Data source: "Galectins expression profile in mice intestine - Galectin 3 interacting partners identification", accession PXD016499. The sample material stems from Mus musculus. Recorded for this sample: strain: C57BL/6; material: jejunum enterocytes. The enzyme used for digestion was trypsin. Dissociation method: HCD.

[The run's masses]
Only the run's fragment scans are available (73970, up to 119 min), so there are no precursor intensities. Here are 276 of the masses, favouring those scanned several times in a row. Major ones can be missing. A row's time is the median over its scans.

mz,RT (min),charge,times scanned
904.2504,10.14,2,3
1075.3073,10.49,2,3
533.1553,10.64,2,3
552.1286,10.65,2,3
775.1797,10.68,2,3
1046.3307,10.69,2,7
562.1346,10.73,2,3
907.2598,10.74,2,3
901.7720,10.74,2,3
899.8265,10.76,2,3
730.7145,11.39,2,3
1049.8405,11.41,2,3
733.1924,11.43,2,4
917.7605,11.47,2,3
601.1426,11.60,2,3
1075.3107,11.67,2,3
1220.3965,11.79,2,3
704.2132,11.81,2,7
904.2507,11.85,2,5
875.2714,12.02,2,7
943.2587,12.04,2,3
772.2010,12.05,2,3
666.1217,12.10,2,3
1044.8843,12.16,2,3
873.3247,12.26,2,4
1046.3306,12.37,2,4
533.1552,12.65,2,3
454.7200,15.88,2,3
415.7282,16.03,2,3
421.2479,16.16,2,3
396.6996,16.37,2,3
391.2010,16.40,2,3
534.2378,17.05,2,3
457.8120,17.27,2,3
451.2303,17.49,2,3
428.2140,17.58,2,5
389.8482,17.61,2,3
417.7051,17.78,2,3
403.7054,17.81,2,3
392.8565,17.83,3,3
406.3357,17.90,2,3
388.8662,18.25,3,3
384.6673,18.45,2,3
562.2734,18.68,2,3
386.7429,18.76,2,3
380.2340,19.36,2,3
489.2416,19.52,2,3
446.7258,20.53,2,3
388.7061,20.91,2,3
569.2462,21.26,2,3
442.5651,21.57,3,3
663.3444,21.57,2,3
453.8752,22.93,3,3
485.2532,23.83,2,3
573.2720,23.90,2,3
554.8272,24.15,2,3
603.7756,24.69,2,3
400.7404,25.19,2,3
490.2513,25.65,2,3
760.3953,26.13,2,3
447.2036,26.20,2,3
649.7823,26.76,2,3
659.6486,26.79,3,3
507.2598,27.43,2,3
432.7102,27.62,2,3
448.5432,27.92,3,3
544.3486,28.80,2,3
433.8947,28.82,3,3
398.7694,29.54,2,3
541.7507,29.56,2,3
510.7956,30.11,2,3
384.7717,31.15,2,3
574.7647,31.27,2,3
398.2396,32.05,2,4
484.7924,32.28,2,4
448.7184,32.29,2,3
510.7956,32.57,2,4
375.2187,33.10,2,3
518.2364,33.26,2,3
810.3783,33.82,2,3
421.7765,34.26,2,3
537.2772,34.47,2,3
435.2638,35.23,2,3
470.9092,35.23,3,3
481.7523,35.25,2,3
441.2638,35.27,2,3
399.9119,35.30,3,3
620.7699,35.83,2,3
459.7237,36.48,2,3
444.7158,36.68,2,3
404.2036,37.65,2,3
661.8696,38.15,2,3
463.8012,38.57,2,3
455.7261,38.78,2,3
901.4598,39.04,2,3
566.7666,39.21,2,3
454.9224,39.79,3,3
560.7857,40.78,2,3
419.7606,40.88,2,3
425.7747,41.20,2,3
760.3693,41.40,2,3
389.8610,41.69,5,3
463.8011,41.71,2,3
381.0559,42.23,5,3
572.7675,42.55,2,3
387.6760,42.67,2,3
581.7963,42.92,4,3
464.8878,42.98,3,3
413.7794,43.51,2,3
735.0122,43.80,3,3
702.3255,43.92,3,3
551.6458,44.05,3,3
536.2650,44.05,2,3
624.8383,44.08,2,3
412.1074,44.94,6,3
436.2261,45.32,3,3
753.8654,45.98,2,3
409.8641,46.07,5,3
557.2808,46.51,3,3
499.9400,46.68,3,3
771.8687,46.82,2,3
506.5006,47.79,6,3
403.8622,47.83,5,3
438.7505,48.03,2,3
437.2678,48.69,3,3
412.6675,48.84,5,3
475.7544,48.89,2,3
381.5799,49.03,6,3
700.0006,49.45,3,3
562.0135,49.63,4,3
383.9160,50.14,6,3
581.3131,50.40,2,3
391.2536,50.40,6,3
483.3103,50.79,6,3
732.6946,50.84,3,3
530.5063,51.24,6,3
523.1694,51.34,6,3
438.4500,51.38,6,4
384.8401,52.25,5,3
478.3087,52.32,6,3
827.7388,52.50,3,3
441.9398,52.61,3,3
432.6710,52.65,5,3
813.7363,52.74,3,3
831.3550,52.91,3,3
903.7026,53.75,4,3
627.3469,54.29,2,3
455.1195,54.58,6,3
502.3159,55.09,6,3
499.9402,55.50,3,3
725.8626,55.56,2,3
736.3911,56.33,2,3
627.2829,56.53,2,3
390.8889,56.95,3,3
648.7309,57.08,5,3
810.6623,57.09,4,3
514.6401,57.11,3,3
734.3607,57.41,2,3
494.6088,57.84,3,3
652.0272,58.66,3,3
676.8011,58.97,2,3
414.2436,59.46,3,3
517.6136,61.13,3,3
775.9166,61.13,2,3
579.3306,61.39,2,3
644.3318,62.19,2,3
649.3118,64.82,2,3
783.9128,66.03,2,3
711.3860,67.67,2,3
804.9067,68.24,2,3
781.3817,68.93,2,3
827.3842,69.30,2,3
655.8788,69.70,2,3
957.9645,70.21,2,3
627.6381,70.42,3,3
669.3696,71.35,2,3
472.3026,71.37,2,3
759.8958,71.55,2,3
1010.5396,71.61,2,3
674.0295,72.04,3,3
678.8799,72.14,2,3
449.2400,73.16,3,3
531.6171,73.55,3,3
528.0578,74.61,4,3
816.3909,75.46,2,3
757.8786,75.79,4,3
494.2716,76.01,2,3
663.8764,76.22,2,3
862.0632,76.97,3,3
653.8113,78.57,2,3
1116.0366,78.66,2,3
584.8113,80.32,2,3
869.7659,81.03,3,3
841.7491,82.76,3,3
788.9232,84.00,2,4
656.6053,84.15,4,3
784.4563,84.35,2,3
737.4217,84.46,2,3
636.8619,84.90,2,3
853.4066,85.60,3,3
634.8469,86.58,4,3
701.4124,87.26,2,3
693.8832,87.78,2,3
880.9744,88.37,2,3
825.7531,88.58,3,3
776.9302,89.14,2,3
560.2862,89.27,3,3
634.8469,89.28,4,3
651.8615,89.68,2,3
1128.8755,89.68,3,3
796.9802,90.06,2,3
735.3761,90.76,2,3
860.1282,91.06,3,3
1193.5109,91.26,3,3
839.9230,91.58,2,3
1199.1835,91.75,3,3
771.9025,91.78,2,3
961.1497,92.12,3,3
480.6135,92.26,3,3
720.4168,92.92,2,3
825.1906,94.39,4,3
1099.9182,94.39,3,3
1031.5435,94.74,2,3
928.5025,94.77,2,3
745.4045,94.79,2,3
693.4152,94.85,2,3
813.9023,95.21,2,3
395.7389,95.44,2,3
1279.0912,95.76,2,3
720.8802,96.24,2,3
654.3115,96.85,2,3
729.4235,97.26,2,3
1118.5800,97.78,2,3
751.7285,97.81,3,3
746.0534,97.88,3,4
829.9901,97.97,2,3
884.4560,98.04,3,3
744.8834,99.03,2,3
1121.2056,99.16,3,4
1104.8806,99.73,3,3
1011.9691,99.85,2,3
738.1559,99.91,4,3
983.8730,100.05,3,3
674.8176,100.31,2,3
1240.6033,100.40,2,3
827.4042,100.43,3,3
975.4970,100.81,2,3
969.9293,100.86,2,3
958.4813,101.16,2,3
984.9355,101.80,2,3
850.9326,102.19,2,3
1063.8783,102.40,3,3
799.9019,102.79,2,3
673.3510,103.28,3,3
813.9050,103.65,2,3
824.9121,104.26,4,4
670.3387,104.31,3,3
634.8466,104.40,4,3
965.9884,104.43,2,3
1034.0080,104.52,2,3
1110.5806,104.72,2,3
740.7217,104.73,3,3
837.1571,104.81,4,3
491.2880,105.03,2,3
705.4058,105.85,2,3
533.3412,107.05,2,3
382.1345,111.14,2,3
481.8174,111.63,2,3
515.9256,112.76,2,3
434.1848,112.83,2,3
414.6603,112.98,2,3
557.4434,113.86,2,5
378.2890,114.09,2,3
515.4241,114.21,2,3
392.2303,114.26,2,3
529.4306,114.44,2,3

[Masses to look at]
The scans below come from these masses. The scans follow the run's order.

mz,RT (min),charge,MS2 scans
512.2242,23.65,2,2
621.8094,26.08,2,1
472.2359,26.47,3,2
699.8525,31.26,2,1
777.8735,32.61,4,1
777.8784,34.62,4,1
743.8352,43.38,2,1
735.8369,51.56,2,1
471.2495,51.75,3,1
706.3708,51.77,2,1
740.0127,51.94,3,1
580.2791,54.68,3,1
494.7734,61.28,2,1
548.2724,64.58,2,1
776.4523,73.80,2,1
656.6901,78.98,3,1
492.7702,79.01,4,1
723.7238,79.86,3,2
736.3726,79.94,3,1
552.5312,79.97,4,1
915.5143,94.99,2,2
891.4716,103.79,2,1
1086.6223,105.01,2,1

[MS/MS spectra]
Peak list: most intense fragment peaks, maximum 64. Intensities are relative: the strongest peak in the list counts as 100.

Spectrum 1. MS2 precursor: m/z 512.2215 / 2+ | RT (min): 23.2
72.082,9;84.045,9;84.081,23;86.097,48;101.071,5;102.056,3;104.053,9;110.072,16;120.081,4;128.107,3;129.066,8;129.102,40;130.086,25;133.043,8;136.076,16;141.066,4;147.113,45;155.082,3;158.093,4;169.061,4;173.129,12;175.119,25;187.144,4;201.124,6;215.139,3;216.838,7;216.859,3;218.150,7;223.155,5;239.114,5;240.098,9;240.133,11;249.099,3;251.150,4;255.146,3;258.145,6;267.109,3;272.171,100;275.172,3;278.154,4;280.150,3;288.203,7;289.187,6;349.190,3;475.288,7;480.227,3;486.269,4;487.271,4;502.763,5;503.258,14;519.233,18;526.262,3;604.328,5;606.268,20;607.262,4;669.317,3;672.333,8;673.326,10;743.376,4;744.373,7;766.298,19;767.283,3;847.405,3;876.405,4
Assignments: 86.097 [imm. L/I], 175.119 [y1+], 606.268 [y5+], 766.298 [y6+], 519.233 [y4+], 240.133 [b3-H2O+], 133.043 [imm. C(cam)], 258.145 [b3+], 158.093 [y1-NH3+]
Matches:
* GSIC[Carbamidomethyl]SPC[Carbamidomethyl]SR (prob. 0.99)

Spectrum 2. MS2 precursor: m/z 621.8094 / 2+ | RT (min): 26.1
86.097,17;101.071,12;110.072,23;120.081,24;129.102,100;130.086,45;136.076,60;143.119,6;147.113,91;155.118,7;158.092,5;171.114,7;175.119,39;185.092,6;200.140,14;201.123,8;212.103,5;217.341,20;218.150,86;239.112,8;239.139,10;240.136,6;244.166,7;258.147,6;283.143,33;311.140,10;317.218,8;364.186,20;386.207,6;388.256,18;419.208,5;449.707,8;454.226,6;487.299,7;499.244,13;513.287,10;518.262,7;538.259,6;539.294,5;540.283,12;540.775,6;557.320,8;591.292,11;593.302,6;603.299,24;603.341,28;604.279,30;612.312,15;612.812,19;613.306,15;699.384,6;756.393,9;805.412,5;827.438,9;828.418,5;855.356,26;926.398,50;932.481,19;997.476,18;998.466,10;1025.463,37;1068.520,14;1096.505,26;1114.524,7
Assignments: 129.102 [y1-H2O+], 147.113 [y1+], 218.150 [y2+], 136.076 [imm. Y], 926.398 [b8+], 130.086 [y1-NH3+], 1025.463 [b9+], 283.143 [a2+], 855.356 [b7+], 1096.505 [b10+], 120.081 [imm. F], 932.481 [y9+], 997.476 [a9+], 388.256 [y4+], 200.140 [y2-H2O+], 540.283 [y10++], 311.140 [b2+], 827.438 [y8-H2O+], 317.218 [y3+], 201.123 [y2-NH3+], 171.114 [AV internal], 143.119 [AV-CO internal], 699.384 [y7-NH3+], 828.418 [y8-NH3+]
Matches:
* YFSERGDAVAK (prob. 0.99)

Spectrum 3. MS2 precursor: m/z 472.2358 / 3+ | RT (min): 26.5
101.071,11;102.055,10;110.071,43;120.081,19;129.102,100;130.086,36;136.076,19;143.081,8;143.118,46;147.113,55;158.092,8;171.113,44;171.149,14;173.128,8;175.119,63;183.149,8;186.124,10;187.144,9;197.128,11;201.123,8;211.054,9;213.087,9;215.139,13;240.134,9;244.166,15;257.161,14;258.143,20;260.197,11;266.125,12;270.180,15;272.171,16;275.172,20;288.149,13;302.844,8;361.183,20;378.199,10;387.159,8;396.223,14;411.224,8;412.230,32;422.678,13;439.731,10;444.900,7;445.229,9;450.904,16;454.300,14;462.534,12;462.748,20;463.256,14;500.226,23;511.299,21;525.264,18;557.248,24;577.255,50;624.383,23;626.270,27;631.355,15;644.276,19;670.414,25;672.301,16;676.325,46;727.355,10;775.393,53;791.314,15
Assignments: 129.102 [y1-H2O+], 147.113 [y1+], 110.071 [imm. H], 130.086 [y1-NH3+], 412.230 [y3+], 626.270 [b6-H2O+], 557.248 [b5+], 624.383 [y5+], 500.226 [b4+], 511.299 [y4+], 258.143 [y2-NH3+], 275.172 [y2+], 644.276 [b6+], 450.904 [p-CH4SO+++], 791.314 [b7+], 257.161 [y2-H2O+], 288.149 [b2+], 101.071 [imm. Q], 387.159 [b7-H2O++]
Matches:
* RMPDGSM[Oxidation]LVHQK (prob. 0.99)

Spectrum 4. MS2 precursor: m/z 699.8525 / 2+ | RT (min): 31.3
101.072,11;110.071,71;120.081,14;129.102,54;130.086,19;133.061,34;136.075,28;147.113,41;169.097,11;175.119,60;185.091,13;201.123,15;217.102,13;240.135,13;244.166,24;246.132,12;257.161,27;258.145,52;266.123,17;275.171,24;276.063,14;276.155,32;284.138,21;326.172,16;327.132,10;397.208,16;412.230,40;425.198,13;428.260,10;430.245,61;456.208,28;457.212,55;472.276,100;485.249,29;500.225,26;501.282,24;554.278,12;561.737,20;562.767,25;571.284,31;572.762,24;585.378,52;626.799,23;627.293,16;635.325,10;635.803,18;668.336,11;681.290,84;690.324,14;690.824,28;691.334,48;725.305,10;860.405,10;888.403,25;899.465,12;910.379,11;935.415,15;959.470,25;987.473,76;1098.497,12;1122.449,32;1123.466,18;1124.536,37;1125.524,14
Against scan 3, this peptide measures about 16.00 Da lighter. The peaks in common include that scan's b4+, y1+, y2+ and y3+.
Assignments: 987.473 [b9+], 110.071 [imm. H], 129.102 [y1-H2O+], 258.145 [y2-NH3+], 691.334 [p-NH3++], 147.113 [y1+], 412.230 [y3+], 1124.536 [b10+], 257.161 [y2-H2O+], 500.225 [b4+], 888.403 [b8+], 562.767 [b10++], 275.171 [y2+], 626.799 [b11++], 130.086 [y1-NH3+], 899.465 [y8+], 101.072 [imm. Q], 860.405 [a8+]
Matches:
* RMPDGSMLVHQK (prob. 0.90)

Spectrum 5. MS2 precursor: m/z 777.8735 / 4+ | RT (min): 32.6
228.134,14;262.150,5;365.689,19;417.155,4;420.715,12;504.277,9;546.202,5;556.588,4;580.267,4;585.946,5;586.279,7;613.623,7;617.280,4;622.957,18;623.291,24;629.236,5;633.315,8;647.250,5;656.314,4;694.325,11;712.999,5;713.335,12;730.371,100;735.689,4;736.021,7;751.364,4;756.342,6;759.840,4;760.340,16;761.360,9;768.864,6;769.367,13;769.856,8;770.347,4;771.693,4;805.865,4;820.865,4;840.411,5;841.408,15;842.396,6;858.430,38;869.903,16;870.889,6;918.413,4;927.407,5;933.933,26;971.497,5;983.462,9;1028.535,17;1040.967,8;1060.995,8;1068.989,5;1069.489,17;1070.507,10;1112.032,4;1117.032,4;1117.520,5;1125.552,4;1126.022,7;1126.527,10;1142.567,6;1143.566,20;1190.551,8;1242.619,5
Assignments: 730.371 [y6+], 858.430 [y7+], 933.933 [b18++], 623.291 [b18+++ isotope], 1143.566 [y10+], 365.689 [y6++], 622.957 [b18+++], 1069.489 [b21++], 1028.535 [y9+], 869.903 [b17++], 841.408 [y7-NH3+], 228.134 [b2+], 420.715 [y7-H2O++], 713.335 [b21+++], 694.325 [b20+++], 1126.527 [y10-NH3+], 983.462 [b19++], 504.277 [y4+], 1040.967 [b20++], 633.315 [y5+], 1126.022 [b22++], 840.411 [y7-H2O+], 262.150 [y2+], 1242.619 [y11+], 1117.520 [b22-NH3++], 556.588 [b16+++], 580.267 [b17+++], 1125.552 [y10-H2O+], 805.865 [b15++], 1117.032 [b22-H2O++]
Matches:
* VQLGKDNHHQGSHGDGAQVN[Deamidated]GIQPEEISR (prob. 0.90)

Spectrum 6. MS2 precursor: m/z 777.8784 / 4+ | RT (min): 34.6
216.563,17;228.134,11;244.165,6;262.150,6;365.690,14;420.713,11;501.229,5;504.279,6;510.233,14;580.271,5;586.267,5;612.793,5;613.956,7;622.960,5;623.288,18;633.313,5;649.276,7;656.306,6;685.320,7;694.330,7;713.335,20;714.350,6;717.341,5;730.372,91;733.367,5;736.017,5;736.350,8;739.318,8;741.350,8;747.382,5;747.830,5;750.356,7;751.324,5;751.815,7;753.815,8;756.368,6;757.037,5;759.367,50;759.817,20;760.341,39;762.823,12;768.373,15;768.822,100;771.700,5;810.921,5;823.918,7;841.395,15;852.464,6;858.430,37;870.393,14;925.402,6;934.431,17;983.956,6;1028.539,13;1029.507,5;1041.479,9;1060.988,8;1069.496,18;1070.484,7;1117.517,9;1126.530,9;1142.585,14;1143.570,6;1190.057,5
Same precursor as scan 5, but 2 min later. A modification may sit on another residue here, which would move the fragments between the two sites. The peaks in common include that scan's b21+++, y2+, y4+, y5+, y6+, y6++, y7+ and y9+.
Assignments: 730.372 [y6+], 858.430 [y7+], 713.335 [b21+++], 623.288 [b18+++], 1069.496 [b21++], 934.431 [b18++], 841.395 [y7-NH3+], 365.690 [y6++], 870.393 [b17++], 1142.585 [y10+], 1028.539 [y9+], 228.134 [b2+], 420.713 [y7-H2O++], 1117.517 [b22-NH3++], 1060.988 [b21-NH3++], 694.330 [b20+++], 504.279 [y4+], 656.306 [b19+++], 262.150 [y2+], 983.956 [b19++], 925.402 [b18-H2O++], 633.313 [y5+], 1190.057 [b23++]
Matches:
* VQLGKDN[Deamidated]HHQGSHGDGAQVNGIQPEEISR (prob. 0.75)
* VQLGKDNHHQ[Deamidated]GSHGDGAQVNGIQPEEISR (prob. 0.10)
* other (prob. 0.15)
The site of the modification is ambiguous.

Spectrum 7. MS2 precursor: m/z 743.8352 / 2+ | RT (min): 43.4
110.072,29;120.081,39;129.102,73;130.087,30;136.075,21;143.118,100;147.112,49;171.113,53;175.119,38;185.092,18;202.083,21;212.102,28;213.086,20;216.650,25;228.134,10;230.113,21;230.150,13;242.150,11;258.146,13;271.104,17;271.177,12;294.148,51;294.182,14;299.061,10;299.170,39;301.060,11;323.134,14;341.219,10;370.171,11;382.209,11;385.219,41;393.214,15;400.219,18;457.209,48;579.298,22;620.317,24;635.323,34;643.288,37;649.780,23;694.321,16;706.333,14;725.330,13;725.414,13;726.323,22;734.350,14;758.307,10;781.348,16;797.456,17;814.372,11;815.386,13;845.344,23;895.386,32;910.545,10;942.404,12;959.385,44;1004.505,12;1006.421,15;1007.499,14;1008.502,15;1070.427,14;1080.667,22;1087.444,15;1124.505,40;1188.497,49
Assignments: 143.118 [a2+], 129.102 [y1-H2O+], 171.113 [b2+], 294.148 [y2+], 147.112 [y1+], 1188.497 [y9+], 457.209 [y3+], 959.385 [y7+], 299.170 [b3+], 643.288 [y4+], 895.386 [y7-CH4SO+], 130.087 [y1-NH3+], 212.102 [QT-H2O internal], 649.780 [y10-H2O++], 845.344 [y6+], 202.083 [NS internal], 136.075 [imm. Y], 230.113 [QT internal], 400.219 [b4+], 694.321 [y5-CH4SO+], 781.348 [y6-CH4SO+], 1087.444 [y8+], 393.214 [y3-CH4SO+], 1070.427 [y8-NH3+], 230.150 [y2-CH4SO+], 271.177 [a3+], 382.209 [b4-H2O+], 242.150 [LQ internal], 758.307 [y5+]
Matches:
* GLQTQNSDWYM[Oxidation]K (prob. 0.99)

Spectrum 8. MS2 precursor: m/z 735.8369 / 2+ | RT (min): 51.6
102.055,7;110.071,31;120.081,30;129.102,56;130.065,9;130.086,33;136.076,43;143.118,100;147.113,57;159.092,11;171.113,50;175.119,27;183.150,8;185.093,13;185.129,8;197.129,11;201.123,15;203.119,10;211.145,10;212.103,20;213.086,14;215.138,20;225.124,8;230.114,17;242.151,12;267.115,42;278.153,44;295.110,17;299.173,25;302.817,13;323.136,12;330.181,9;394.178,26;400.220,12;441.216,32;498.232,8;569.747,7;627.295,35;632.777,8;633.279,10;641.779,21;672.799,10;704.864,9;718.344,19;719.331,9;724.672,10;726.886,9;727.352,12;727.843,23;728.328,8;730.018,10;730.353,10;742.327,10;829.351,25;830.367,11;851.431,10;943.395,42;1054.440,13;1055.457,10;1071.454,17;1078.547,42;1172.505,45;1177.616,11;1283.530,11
Compared with scan 7, this peptide measures about 16.00 Da lighter. The peaks in common include that scan's b2+, b3+, b4+ and y1+. Moved by the same mass: scan 7's y2+ to 278.153, y3+ to 441.216, y4+ to 627.295, y5+ to 742.327, y6+ to 829.351.
Assignments: 143.118 [a2+], 147.113 [y1+], 129.102 [y1-H2O+], 171.113 [b2+], 1172.505 [y9+], 278.153 [y2+], 136.076 [imm. Y], 943.395 [y7+], 267.115 [YM-CO internal], 627.295 [y4+], 130.086 [y1-NH3+], 441.216 [y3+], 829.351 [y6+], 299.173 [b3+], 641.779 [y10-H2O++], 212.103 [QT-H2O internal], 230.114 [QT internal], 1071.454 [y8+], 295.110 [YM internal], 400.220 [b4+], 242.151 [LQ internal], 159.092 [imm. W], 1283.530 [y10-NH3+], 742.327 [y5+]
Matches:
* GLQTQNSDWYMK (prob. 0.99)

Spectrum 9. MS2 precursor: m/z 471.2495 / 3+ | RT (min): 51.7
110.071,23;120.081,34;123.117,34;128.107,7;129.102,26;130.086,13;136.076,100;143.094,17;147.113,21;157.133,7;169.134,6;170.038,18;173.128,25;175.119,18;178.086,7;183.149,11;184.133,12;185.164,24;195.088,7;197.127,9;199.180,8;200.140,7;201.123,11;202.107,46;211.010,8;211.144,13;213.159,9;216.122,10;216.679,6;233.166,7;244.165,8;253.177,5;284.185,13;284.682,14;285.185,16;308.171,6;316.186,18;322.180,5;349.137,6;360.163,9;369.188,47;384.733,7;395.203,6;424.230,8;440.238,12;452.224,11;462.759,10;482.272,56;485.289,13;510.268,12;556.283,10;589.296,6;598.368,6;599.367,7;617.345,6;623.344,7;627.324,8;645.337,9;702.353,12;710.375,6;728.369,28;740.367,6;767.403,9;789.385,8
Assignments: 136.076 [imm. Y], 482.272 [b4+], 369.188 [b3+], 110.071 [imm. H], 316.186 [y3+], 510.268 [y5+], 702.353 [b6+], 201.123 [y2-H2O+], 645.337 [b5+], 767.403 [y8+], 627.324 [b5-H2O+], 789.385 [b7+], 623.344 [y6+], 308.171 [LGH internal], 395.203 [b7++], 710.375 [y7+]
Matches:
* RPDLYGSLGHPLS (prob. 0.99)

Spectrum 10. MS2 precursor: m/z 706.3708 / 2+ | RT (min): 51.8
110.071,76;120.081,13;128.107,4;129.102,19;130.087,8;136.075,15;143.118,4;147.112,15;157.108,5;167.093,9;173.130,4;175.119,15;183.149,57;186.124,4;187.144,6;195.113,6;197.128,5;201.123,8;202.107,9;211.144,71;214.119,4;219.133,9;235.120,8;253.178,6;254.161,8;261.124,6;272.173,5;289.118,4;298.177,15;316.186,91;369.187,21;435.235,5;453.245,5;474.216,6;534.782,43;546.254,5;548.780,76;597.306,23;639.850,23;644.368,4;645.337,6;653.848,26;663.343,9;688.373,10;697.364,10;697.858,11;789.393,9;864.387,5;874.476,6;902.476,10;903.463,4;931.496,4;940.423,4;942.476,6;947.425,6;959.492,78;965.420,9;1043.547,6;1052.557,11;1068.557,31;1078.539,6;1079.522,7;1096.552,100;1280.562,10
Same neutral mass as scan 9, in a different charge state and at about the same time. The peaks in common include scan 9's b3+, b5+, b7+ and y3+.
Assignments: 1096.552 [b10+], 316.186 [y3+], 959.492 [b9+], 110.071 [imm. H], 548.780 [b10++], 211.144 [PL internal], 183.149 [PL-CO internal], 1068.557 [a10+], 653.848 [b12++], 597.306 [b11++], 369.187 [b3+], 136.075 [imm. Y], 298.177 [y3-H2O+], 697.858 [p-NH3++], 697.364 [p-H2O++], 902.476 [b8+], 219.133 [y2+], 789.393 [b7+], 235.120 [HP internal], 254.161 [b2+], 201.123 [y2-H2O+], 1079.522 [b10-NH3+], 645.337 [b5+], 874.476 [a8+], 1043.547 [y10+], 1078.539 [b10-H2O+], 546.254 [PDLYG internal], 435.235 [y4-H2O+], 453.245 [y4+], 931.496 [a9+]
Matches:
* RPDLYGSLGHPLS (prob. 0.99)

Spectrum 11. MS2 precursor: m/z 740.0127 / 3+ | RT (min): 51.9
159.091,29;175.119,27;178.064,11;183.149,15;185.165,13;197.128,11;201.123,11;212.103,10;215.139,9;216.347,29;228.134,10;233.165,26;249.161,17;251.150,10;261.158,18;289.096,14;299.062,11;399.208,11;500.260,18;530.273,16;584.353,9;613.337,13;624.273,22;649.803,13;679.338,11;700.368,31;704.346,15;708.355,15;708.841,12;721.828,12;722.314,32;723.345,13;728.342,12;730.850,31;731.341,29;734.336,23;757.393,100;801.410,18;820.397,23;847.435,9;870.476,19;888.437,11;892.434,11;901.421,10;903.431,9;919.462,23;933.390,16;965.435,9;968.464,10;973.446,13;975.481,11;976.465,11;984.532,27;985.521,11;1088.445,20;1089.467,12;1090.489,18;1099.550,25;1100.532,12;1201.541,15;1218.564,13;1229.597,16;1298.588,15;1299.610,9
Assignments: 757.393 [y7+], 722.314 [b11-H2O++], 700.368 [y6+], 159.091 [imm. W], 175.119 [y1+], 984.532 [y9+], 1099.550 [y10+], 734.336 [p-NH3+++], 870.476 [y8+], 500.260 [y4+], 530.273 [b4+], 933.390 [b7+], 289.096 [b2+], 613.337 [y5+], 399.208 [y3+], 901.421 [y15++]
Matches:
* C[Carbamidomethyl]QKIC[Carbamidomethyl]DQWDNLGSLTHSR (prob. 0.99)

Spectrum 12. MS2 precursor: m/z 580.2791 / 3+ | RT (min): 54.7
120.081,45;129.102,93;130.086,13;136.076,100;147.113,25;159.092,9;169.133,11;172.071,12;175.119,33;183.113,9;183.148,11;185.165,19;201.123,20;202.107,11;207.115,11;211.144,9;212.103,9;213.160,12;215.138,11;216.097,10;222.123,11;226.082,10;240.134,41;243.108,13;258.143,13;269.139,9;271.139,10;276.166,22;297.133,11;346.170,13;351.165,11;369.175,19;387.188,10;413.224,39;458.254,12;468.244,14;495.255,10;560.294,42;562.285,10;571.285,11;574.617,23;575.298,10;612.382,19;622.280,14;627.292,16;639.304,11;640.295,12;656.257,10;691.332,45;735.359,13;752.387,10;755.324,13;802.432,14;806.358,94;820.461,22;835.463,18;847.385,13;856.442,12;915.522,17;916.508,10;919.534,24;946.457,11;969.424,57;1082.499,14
Assignments: 136.076 [imm. Y], 806.358 [y6+], 969.424 [y7+], 691.332 [y5+], 120.081 [imm. F], 560.294 [y4+], 240.134 [b2-H2O+], 413.224 [y3+], 175.119 [y1+], 276.166 [y2+], 369.175 [b3-H2O+], 627.292 [y10++], 1082.499 [y8+], 468.244 [b4-H2O+], 258.143 [b2+], 346.170 [y5++], 172.071 [GN internal], 640.295 [b6-NH3+], 207.115 [y3++], 639.304 [b6-H2O+], 752.387 [b7-H2O+], 271.139 [VGN internal], 387.188 [b3+]
Matches:
* EKEVGNLYDMFHTR (prob. 0.99)

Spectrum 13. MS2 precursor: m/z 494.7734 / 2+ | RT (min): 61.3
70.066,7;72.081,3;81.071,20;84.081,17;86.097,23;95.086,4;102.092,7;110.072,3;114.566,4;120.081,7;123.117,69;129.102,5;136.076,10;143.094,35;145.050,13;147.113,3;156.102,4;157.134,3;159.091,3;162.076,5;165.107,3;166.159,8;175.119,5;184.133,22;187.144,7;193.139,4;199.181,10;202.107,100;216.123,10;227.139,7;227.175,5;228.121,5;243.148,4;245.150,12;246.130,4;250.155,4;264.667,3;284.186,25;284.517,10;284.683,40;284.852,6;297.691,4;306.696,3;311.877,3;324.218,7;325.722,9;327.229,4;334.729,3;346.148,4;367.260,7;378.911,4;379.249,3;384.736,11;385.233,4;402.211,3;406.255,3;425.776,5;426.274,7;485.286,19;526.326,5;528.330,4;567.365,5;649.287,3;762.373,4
Assignments: no ion series assigned
Matches: no confident match

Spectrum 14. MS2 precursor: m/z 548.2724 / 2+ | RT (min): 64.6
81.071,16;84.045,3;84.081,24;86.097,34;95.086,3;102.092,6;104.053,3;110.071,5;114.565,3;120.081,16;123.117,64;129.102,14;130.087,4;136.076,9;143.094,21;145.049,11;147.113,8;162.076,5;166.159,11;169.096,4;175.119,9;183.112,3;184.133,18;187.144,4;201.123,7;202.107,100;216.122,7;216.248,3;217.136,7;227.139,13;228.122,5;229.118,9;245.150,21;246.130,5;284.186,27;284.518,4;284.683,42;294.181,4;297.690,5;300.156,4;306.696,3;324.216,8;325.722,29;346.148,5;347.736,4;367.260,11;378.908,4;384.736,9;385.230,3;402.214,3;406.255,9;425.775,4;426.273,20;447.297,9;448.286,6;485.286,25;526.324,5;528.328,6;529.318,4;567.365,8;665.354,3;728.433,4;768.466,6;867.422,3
Assignments: 86.097 [imm. L/I], 84.081 [imm. K-NH3], 120.081 [imm. F], 129.102 [y1-H2O+], 229.118 [b2+], 147.113 [y1+], 201.123 [a2+], 294.181 [y2+], 130.087 [y1-NH3+], 300.156 [b3+], 867.422 [y7+], 84.045 [imm. E-H2O], 665.354 [y5+], 104.053 [imm. M]
Matches:
* LDAMLEEFK (prob. 0.90)

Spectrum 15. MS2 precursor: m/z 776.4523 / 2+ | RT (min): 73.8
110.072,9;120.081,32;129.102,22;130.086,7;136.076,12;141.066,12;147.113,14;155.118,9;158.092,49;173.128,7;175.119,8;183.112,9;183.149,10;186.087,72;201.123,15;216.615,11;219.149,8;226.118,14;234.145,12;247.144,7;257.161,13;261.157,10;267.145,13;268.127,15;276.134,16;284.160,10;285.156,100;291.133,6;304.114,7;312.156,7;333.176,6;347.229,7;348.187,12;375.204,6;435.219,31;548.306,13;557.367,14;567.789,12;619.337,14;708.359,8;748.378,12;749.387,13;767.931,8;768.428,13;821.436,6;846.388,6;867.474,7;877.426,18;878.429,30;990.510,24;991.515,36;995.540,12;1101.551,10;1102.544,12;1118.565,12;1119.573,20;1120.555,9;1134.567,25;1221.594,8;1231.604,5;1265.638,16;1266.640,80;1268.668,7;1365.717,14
Assignments: no ion series assigned
Matches: unidentified

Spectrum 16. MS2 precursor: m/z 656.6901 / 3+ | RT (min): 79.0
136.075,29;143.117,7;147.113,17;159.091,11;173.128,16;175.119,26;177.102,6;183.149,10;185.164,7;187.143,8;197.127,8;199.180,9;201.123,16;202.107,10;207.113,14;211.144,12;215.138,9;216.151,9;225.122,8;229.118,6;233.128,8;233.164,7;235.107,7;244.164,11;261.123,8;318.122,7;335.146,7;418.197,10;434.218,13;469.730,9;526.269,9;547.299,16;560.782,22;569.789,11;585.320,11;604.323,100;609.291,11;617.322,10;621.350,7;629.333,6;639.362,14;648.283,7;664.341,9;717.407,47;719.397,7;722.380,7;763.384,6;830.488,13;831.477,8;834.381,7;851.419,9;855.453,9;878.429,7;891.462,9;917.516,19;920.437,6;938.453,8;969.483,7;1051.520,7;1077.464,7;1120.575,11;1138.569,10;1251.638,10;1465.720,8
Assignments: 604.323 [y5+], 717.407 [y6+], 175.119 [y1+], 560.782 [b10-H2O++], 917.516 [y8+], 547.299 [y4+], 173.128 [SL-CO internal], 201.123 [SL internal], 434.218 [y3+], 830.488 [y7+], 569.789 [b10++], 609.291 [b5+], 1120.575 [b10-H2O+], 1138.569 [b10+], 617.322 [b11-H2O++], 1251.638 [b11+], 469.730 [b8++], 526.269 [b9++], 851.419 [b7+], 938.453 [b8+], 722.380 [b6+], 318.122 [y2-NH3+], 335.146 [y2+], 920.437 [b8-H2O+]
Matches:
* KEDHVLESLSLLGLVC[Carbamidomethyl]R (prob. 0.99)

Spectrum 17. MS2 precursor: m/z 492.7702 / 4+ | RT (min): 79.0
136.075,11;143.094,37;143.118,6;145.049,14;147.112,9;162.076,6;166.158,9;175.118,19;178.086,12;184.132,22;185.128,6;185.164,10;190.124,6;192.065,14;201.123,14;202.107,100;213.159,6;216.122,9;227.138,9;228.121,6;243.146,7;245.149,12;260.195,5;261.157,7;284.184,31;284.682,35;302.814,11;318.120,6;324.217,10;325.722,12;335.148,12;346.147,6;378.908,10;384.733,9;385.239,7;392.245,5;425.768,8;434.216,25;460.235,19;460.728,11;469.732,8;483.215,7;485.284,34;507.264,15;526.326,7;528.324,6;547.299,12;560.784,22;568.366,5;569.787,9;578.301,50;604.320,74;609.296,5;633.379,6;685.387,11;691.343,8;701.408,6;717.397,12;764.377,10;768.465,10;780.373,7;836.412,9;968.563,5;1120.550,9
Same neutral mass as scan 16, at another charge and at about the same time. The peaks in common include scan 16's b8++, b10++, y1+, y2+, y3+, y4+, y5+ and y6+.
Assignments: 604.320 [y5+], 434.216 [y3+], 560.784 [b10-H2O++], 175.118 [y1+], 717.397 [y6+], 547.299 [y4+], 335.148 [y2+], 178.086 [b3-H2O++], 460.728 [b8-H2O++], 569.787 [b10++], 1120.550 [b10-H2O+], 469.732 [b8++], 318.120 [y2-NH3+], 609.296 [b5+]
Matches:
* KEDHVLESLSLLGLVC[Carbamidomethyl]R (prob. 0.99)

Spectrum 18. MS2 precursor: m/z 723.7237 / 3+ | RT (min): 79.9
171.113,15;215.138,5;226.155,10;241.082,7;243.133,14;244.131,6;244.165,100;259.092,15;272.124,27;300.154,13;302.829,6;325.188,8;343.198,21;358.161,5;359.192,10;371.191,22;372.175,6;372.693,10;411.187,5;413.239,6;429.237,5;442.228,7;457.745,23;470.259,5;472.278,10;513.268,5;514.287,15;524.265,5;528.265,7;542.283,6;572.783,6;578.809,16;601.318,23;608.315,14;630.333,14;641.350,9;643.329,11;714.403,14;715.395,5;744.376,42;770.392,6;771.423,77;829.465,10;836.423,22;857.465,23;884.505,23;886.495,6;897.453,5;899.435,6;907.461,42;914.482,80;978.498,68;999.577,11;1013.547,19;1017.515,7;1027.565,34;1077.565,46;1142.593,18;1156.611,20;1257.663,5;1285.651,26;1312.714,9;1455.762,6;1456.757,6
Assignments: 244.165 [y2+], 914.482 [b8+], 771.423 [y7+], 744.376 [b6+], 1027.565 [b9+], 1285.651 [b11+], 601.318 [y5+], 884.505 [y8+], 457.745 [b8++], 857.465 [b7+], 1156.611 [b10+], 1013.547 [y9+], 1142.593 [y10+], 578.809 [b10++], 171.113 [LG internal], 514.287 [b9++], 259.092 [EE internal], 243.133 [LE internal], 714.403 [y6+], 630.333 [b5+], 300.154 [GLE internal], 999.577 [a9+], 643.329 [b11++], 359.192 [y3+], 226.155 [y2-H2O+], 372.693 [b6++], 829.465 [a7+], 472.278 [y4+], 241.082 [EE-H2O internal], 413.239 [LGLE internal], 372.175 [LEE internal], 1456.757 [b13+ isotope], 1455.762 [b13+], 215.138 [LE-CO internal], 358.161 [ELD internal], 1257.663 [a11+], 897.453 [b8-NH3+], 429.237 [b7++]
Matches:
* RPFTQNLGLEELGIELDPK (prob. 0.99)

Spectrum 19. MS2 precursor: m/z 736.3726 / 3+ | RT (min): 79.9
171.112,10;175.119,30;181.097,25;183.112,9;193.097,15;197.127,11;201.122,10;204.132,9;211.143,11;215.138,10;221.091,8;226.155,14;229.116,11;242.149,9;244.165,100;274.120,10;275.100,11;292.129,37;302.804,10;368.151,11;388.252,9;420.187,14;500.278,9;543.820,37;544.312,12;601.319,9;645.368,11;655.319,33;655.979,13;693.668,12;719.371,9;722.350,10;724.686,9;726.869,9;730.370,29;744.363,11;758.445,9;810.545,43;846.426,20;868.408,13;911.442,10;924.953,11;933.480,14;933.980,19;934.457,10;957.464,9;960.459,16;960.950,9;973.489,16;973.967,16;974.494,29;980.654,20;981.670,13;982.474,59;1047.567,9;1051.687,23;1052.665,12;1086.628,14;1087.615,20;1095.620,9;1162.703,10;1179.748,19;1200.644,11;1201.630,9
Assignments: no ion series assigned
Matches: none found

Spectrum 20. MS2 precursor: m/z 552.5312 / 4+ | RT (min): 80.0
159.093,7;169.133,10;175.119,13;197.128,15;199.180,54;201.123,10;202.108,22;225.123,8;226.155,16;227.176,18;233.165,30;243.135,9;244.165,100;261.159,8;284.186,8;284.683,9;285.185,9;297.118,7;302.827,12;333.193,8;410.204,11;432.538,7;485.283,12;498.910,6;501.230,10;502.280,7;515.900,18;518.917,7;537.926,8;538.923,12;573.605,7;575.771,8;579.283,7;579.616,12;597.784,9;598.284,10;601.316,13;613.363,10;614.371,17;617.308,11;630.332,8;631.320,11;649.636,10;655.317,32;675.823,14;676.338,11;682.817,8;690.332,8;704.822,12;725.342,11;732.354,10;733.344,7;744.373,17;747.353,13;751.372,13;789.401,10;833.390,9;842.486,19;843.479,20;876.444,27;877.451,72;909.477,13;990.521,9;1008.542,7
Assignments: 244.165 [y2+], 744.373 [b6+], 226.155 [y2-H2O+], 675.823 [y12++], 601.316 [y5+], 747.353 [b13++], 598.284 [b10++ isotope], 789.401 [y14++], 597.784 [b10++], 630.332 [b5+], 502.280 [b4+]
Matches:
* RPFTQNLGLEELGIELDPK and a calcium ion in place of two protons (+37.947 Da), position not fixed by the fragments (prob. 0.40)
* other (prob. 0.60)

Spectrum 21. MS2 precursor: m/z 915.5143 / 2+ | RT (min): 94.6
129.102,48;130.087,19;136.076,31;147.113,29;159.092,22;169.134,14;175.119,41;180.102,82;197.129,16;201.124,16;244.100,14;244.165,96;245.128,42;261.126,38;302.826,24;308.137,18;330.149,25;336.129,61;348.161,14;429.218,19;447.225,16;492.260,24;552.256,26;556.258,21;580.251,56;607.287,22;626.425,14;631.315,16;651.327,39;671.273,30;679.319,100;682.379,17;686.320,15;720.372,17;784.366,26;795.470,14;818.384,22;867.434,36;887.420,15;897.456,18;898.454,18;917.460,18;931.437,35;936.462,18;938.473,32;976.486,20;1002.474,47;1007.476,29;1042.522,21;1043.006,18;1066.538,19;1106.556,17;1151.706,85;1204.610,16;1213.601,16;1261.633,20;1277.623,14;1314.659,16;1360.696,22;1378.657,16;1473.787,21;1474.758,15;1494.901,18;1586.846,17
Assignments: 679.319 [b6+], 244.165 [y2+], 1151.706 [y11+], 336.129 [b3+], 580.251 [b5+], 129.102 [y1-H2O+], 651.327 [a6+], 147.113 [y1+], 552.256 [a5+], 1360.696 [b13+], 1473.787 [b14+], 1261.633 [b12+], 976.486 [b9+], 130.087 [y1-NH3+], 308.137 [a3+], 1494.901 [y14+], 1586.846 [b15+], 1204.610 [b11+], 631.315 [b12++], 626.425 [y6+]
Matches:
* [Gln->pyro-Glu]-QSHPFVPTVLDGVLLPK (prob. 0.99)
Probably mixed in: IM[Oxidation]SVVDPNHSGLVTFQAFIDFM[Oxidation]SR/3 at m/z 915.11, with 175.119 [y1+], 261.126 [b2+], 348.161 [b3+], 447.225 [b4+], 556.258 [y4+], 784.366 [y6+], 931.437 [y7+], 1002.474 [y8+]

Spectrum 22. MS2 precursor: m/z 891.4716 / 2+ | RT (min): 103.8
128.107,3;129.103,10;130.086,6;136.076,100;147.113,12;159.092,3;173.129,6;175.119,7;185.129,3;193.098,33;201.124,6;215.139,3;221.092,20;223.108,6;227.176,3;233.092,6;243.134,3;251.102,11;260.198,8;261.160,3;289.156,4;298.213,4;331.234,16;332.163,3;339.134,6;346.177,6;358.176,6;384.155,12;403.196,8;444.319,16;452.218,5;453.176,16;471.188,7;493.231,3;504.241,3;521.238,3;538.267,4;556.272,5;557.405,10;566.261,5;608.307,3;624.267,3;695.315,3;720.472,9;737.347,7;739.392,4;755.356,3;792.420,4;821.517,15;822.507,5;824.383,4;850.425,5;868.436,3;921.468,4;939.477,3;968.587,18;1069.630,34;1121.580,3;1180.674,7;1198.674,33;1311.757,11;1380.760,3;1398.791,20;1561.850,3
Assignments: 136.076 [imm. Y], 1069.630 [y9+], 193.098 [a2+], 1198.674 [y10+], 1398.791 [y12+], 221.092 [b2+], 968.587 [y8+], 331.234 [y3+], 453.176 [b4-H2O+], 444.319 [y4+], 821.517 [y7+], 384.155 [b3+], 147.113 [y1+], 1311.757 [y11+], 251.102 [YS internal], 129.103 [y1-H2O+], 557.405 [y5+], 720.472 [y6+], 260.198 [y2+], 471.188 [b4+], 1180.674 [y10-H2O+], 173.129 [SL-CO internal], 223.108 [YS-CO internal], 201.124 [SL internal], 130.086 [y1-NH3+], 233.092 [YS-H2O internal], 566.261 [b5-H2O+], 298.213 [LLA internal], 243.134 [LE internal], 227.176 [LL internal], 1561.850 [y13+], 185.129 [LA internal], 493.231 [YSLE internal], 215.139 [LE-CO internal]
Matches:
* GYYSLETFTYLLALK (prob. 0.99)

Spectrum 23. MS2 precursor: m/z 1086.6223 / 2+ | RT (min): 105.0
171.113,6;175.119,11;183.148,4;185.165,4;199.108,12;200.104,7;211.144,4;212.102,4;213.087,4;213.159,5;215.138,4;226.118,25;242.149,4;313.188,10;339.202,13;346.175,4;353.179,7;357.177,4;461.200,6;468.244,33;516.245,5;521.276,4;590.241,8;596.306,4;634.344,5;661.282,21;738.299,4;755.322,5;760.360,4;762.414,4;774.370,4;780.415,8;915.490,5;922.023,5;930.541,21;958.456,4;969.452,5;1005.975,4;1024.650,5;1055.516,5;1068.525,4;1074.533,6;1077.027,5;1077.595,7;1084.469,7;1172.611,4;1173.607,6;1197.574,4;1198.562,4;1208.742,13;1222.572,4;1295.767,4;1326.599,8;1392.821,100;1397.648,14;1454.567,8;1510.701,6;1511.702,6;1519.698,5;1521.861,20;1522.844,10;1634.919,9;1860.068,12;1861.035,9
Assignments: 1392.821 [y14+], 468.244 [PQLE internal], 226.118 [PQ internal], 930.541 [y18++], 1521.861 [y15+], 339.202 [LPQ internal], 1208.742 [y12+], 1860.068 [y18+], 175.119 [y1+], 313.188 [b3+], 1634.919 [y16+], 780.415 [b7+], 200.104 [b2+], 1024.650 [y10+], 634.344 [b6-NH3+], 922.023 [y18-NH3++], 1295.767 [y13+], 211.144 [LP internal], 183.148 [LP-CO internal], 521.276 [b5-NH3+], 242.149 [QL internal], 762.414 [b7-H2O+]
Matches:
* QALPQLEPSPSPSALLALLAR (prob. 0.90)

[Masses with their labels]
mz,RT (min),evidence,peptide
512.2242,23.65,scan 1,GSIC[Carbamidomethyl]SPC[Carbamidomethyl]SR
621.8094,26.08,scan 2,YFSERGDAVAK
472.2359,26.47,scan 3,RMPDGSM[Oxidation]LVHQK
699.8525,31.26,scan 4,RMPDGSMLVHQK
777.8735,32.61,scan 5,VQLGKDNHHQGSHGDGAQVN[Deamidated]GIQPEEISR
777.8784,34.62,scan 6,VQLGKDN[Deamidated]HHQGSHGDGAQVNGIQPEEISR (site uncertain)
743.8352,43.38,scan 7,GLQTQNSDWYM[Oxidation]K
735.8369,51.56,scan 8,GLQTQNSDWYMK
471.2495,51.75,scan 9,RPDLYGSLGHPLS
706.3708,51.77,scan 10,RPDLYGSLGHPLS
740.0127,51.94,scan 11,C[Carbamidomethyl]QKIC[Carbamidomethyl]DQWDNLGSLTHSR
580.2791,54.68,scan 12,EKEVGNLYDMFHTR
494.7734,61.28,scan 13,no label
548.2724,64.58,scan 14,LDAMLEEFK
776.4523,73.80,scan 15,no label
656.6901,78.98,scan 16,KEDHVLESLSLLGLVC[Carbamidomethyl]R
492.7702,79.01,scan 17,KEDHVLESLSLLGLVC[Carbamidomethyl]R
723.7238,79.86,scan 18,RPFTQNLGLEELGIELDPK
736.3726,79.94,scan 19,no label
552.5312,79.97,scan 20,RPFTQNLGLEELGIELDPK with a calcium ion in place of two protons (+37.947 Da) (unlocalised) (only a guess)
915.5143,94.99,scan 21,[Gln->pyro-Glu]-QSHPFVPTVLDGVLLPK
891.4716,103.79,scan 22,GYYSLETFTYLLALK
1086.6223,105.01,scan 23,QALPQLEPSPSPSALLALLAR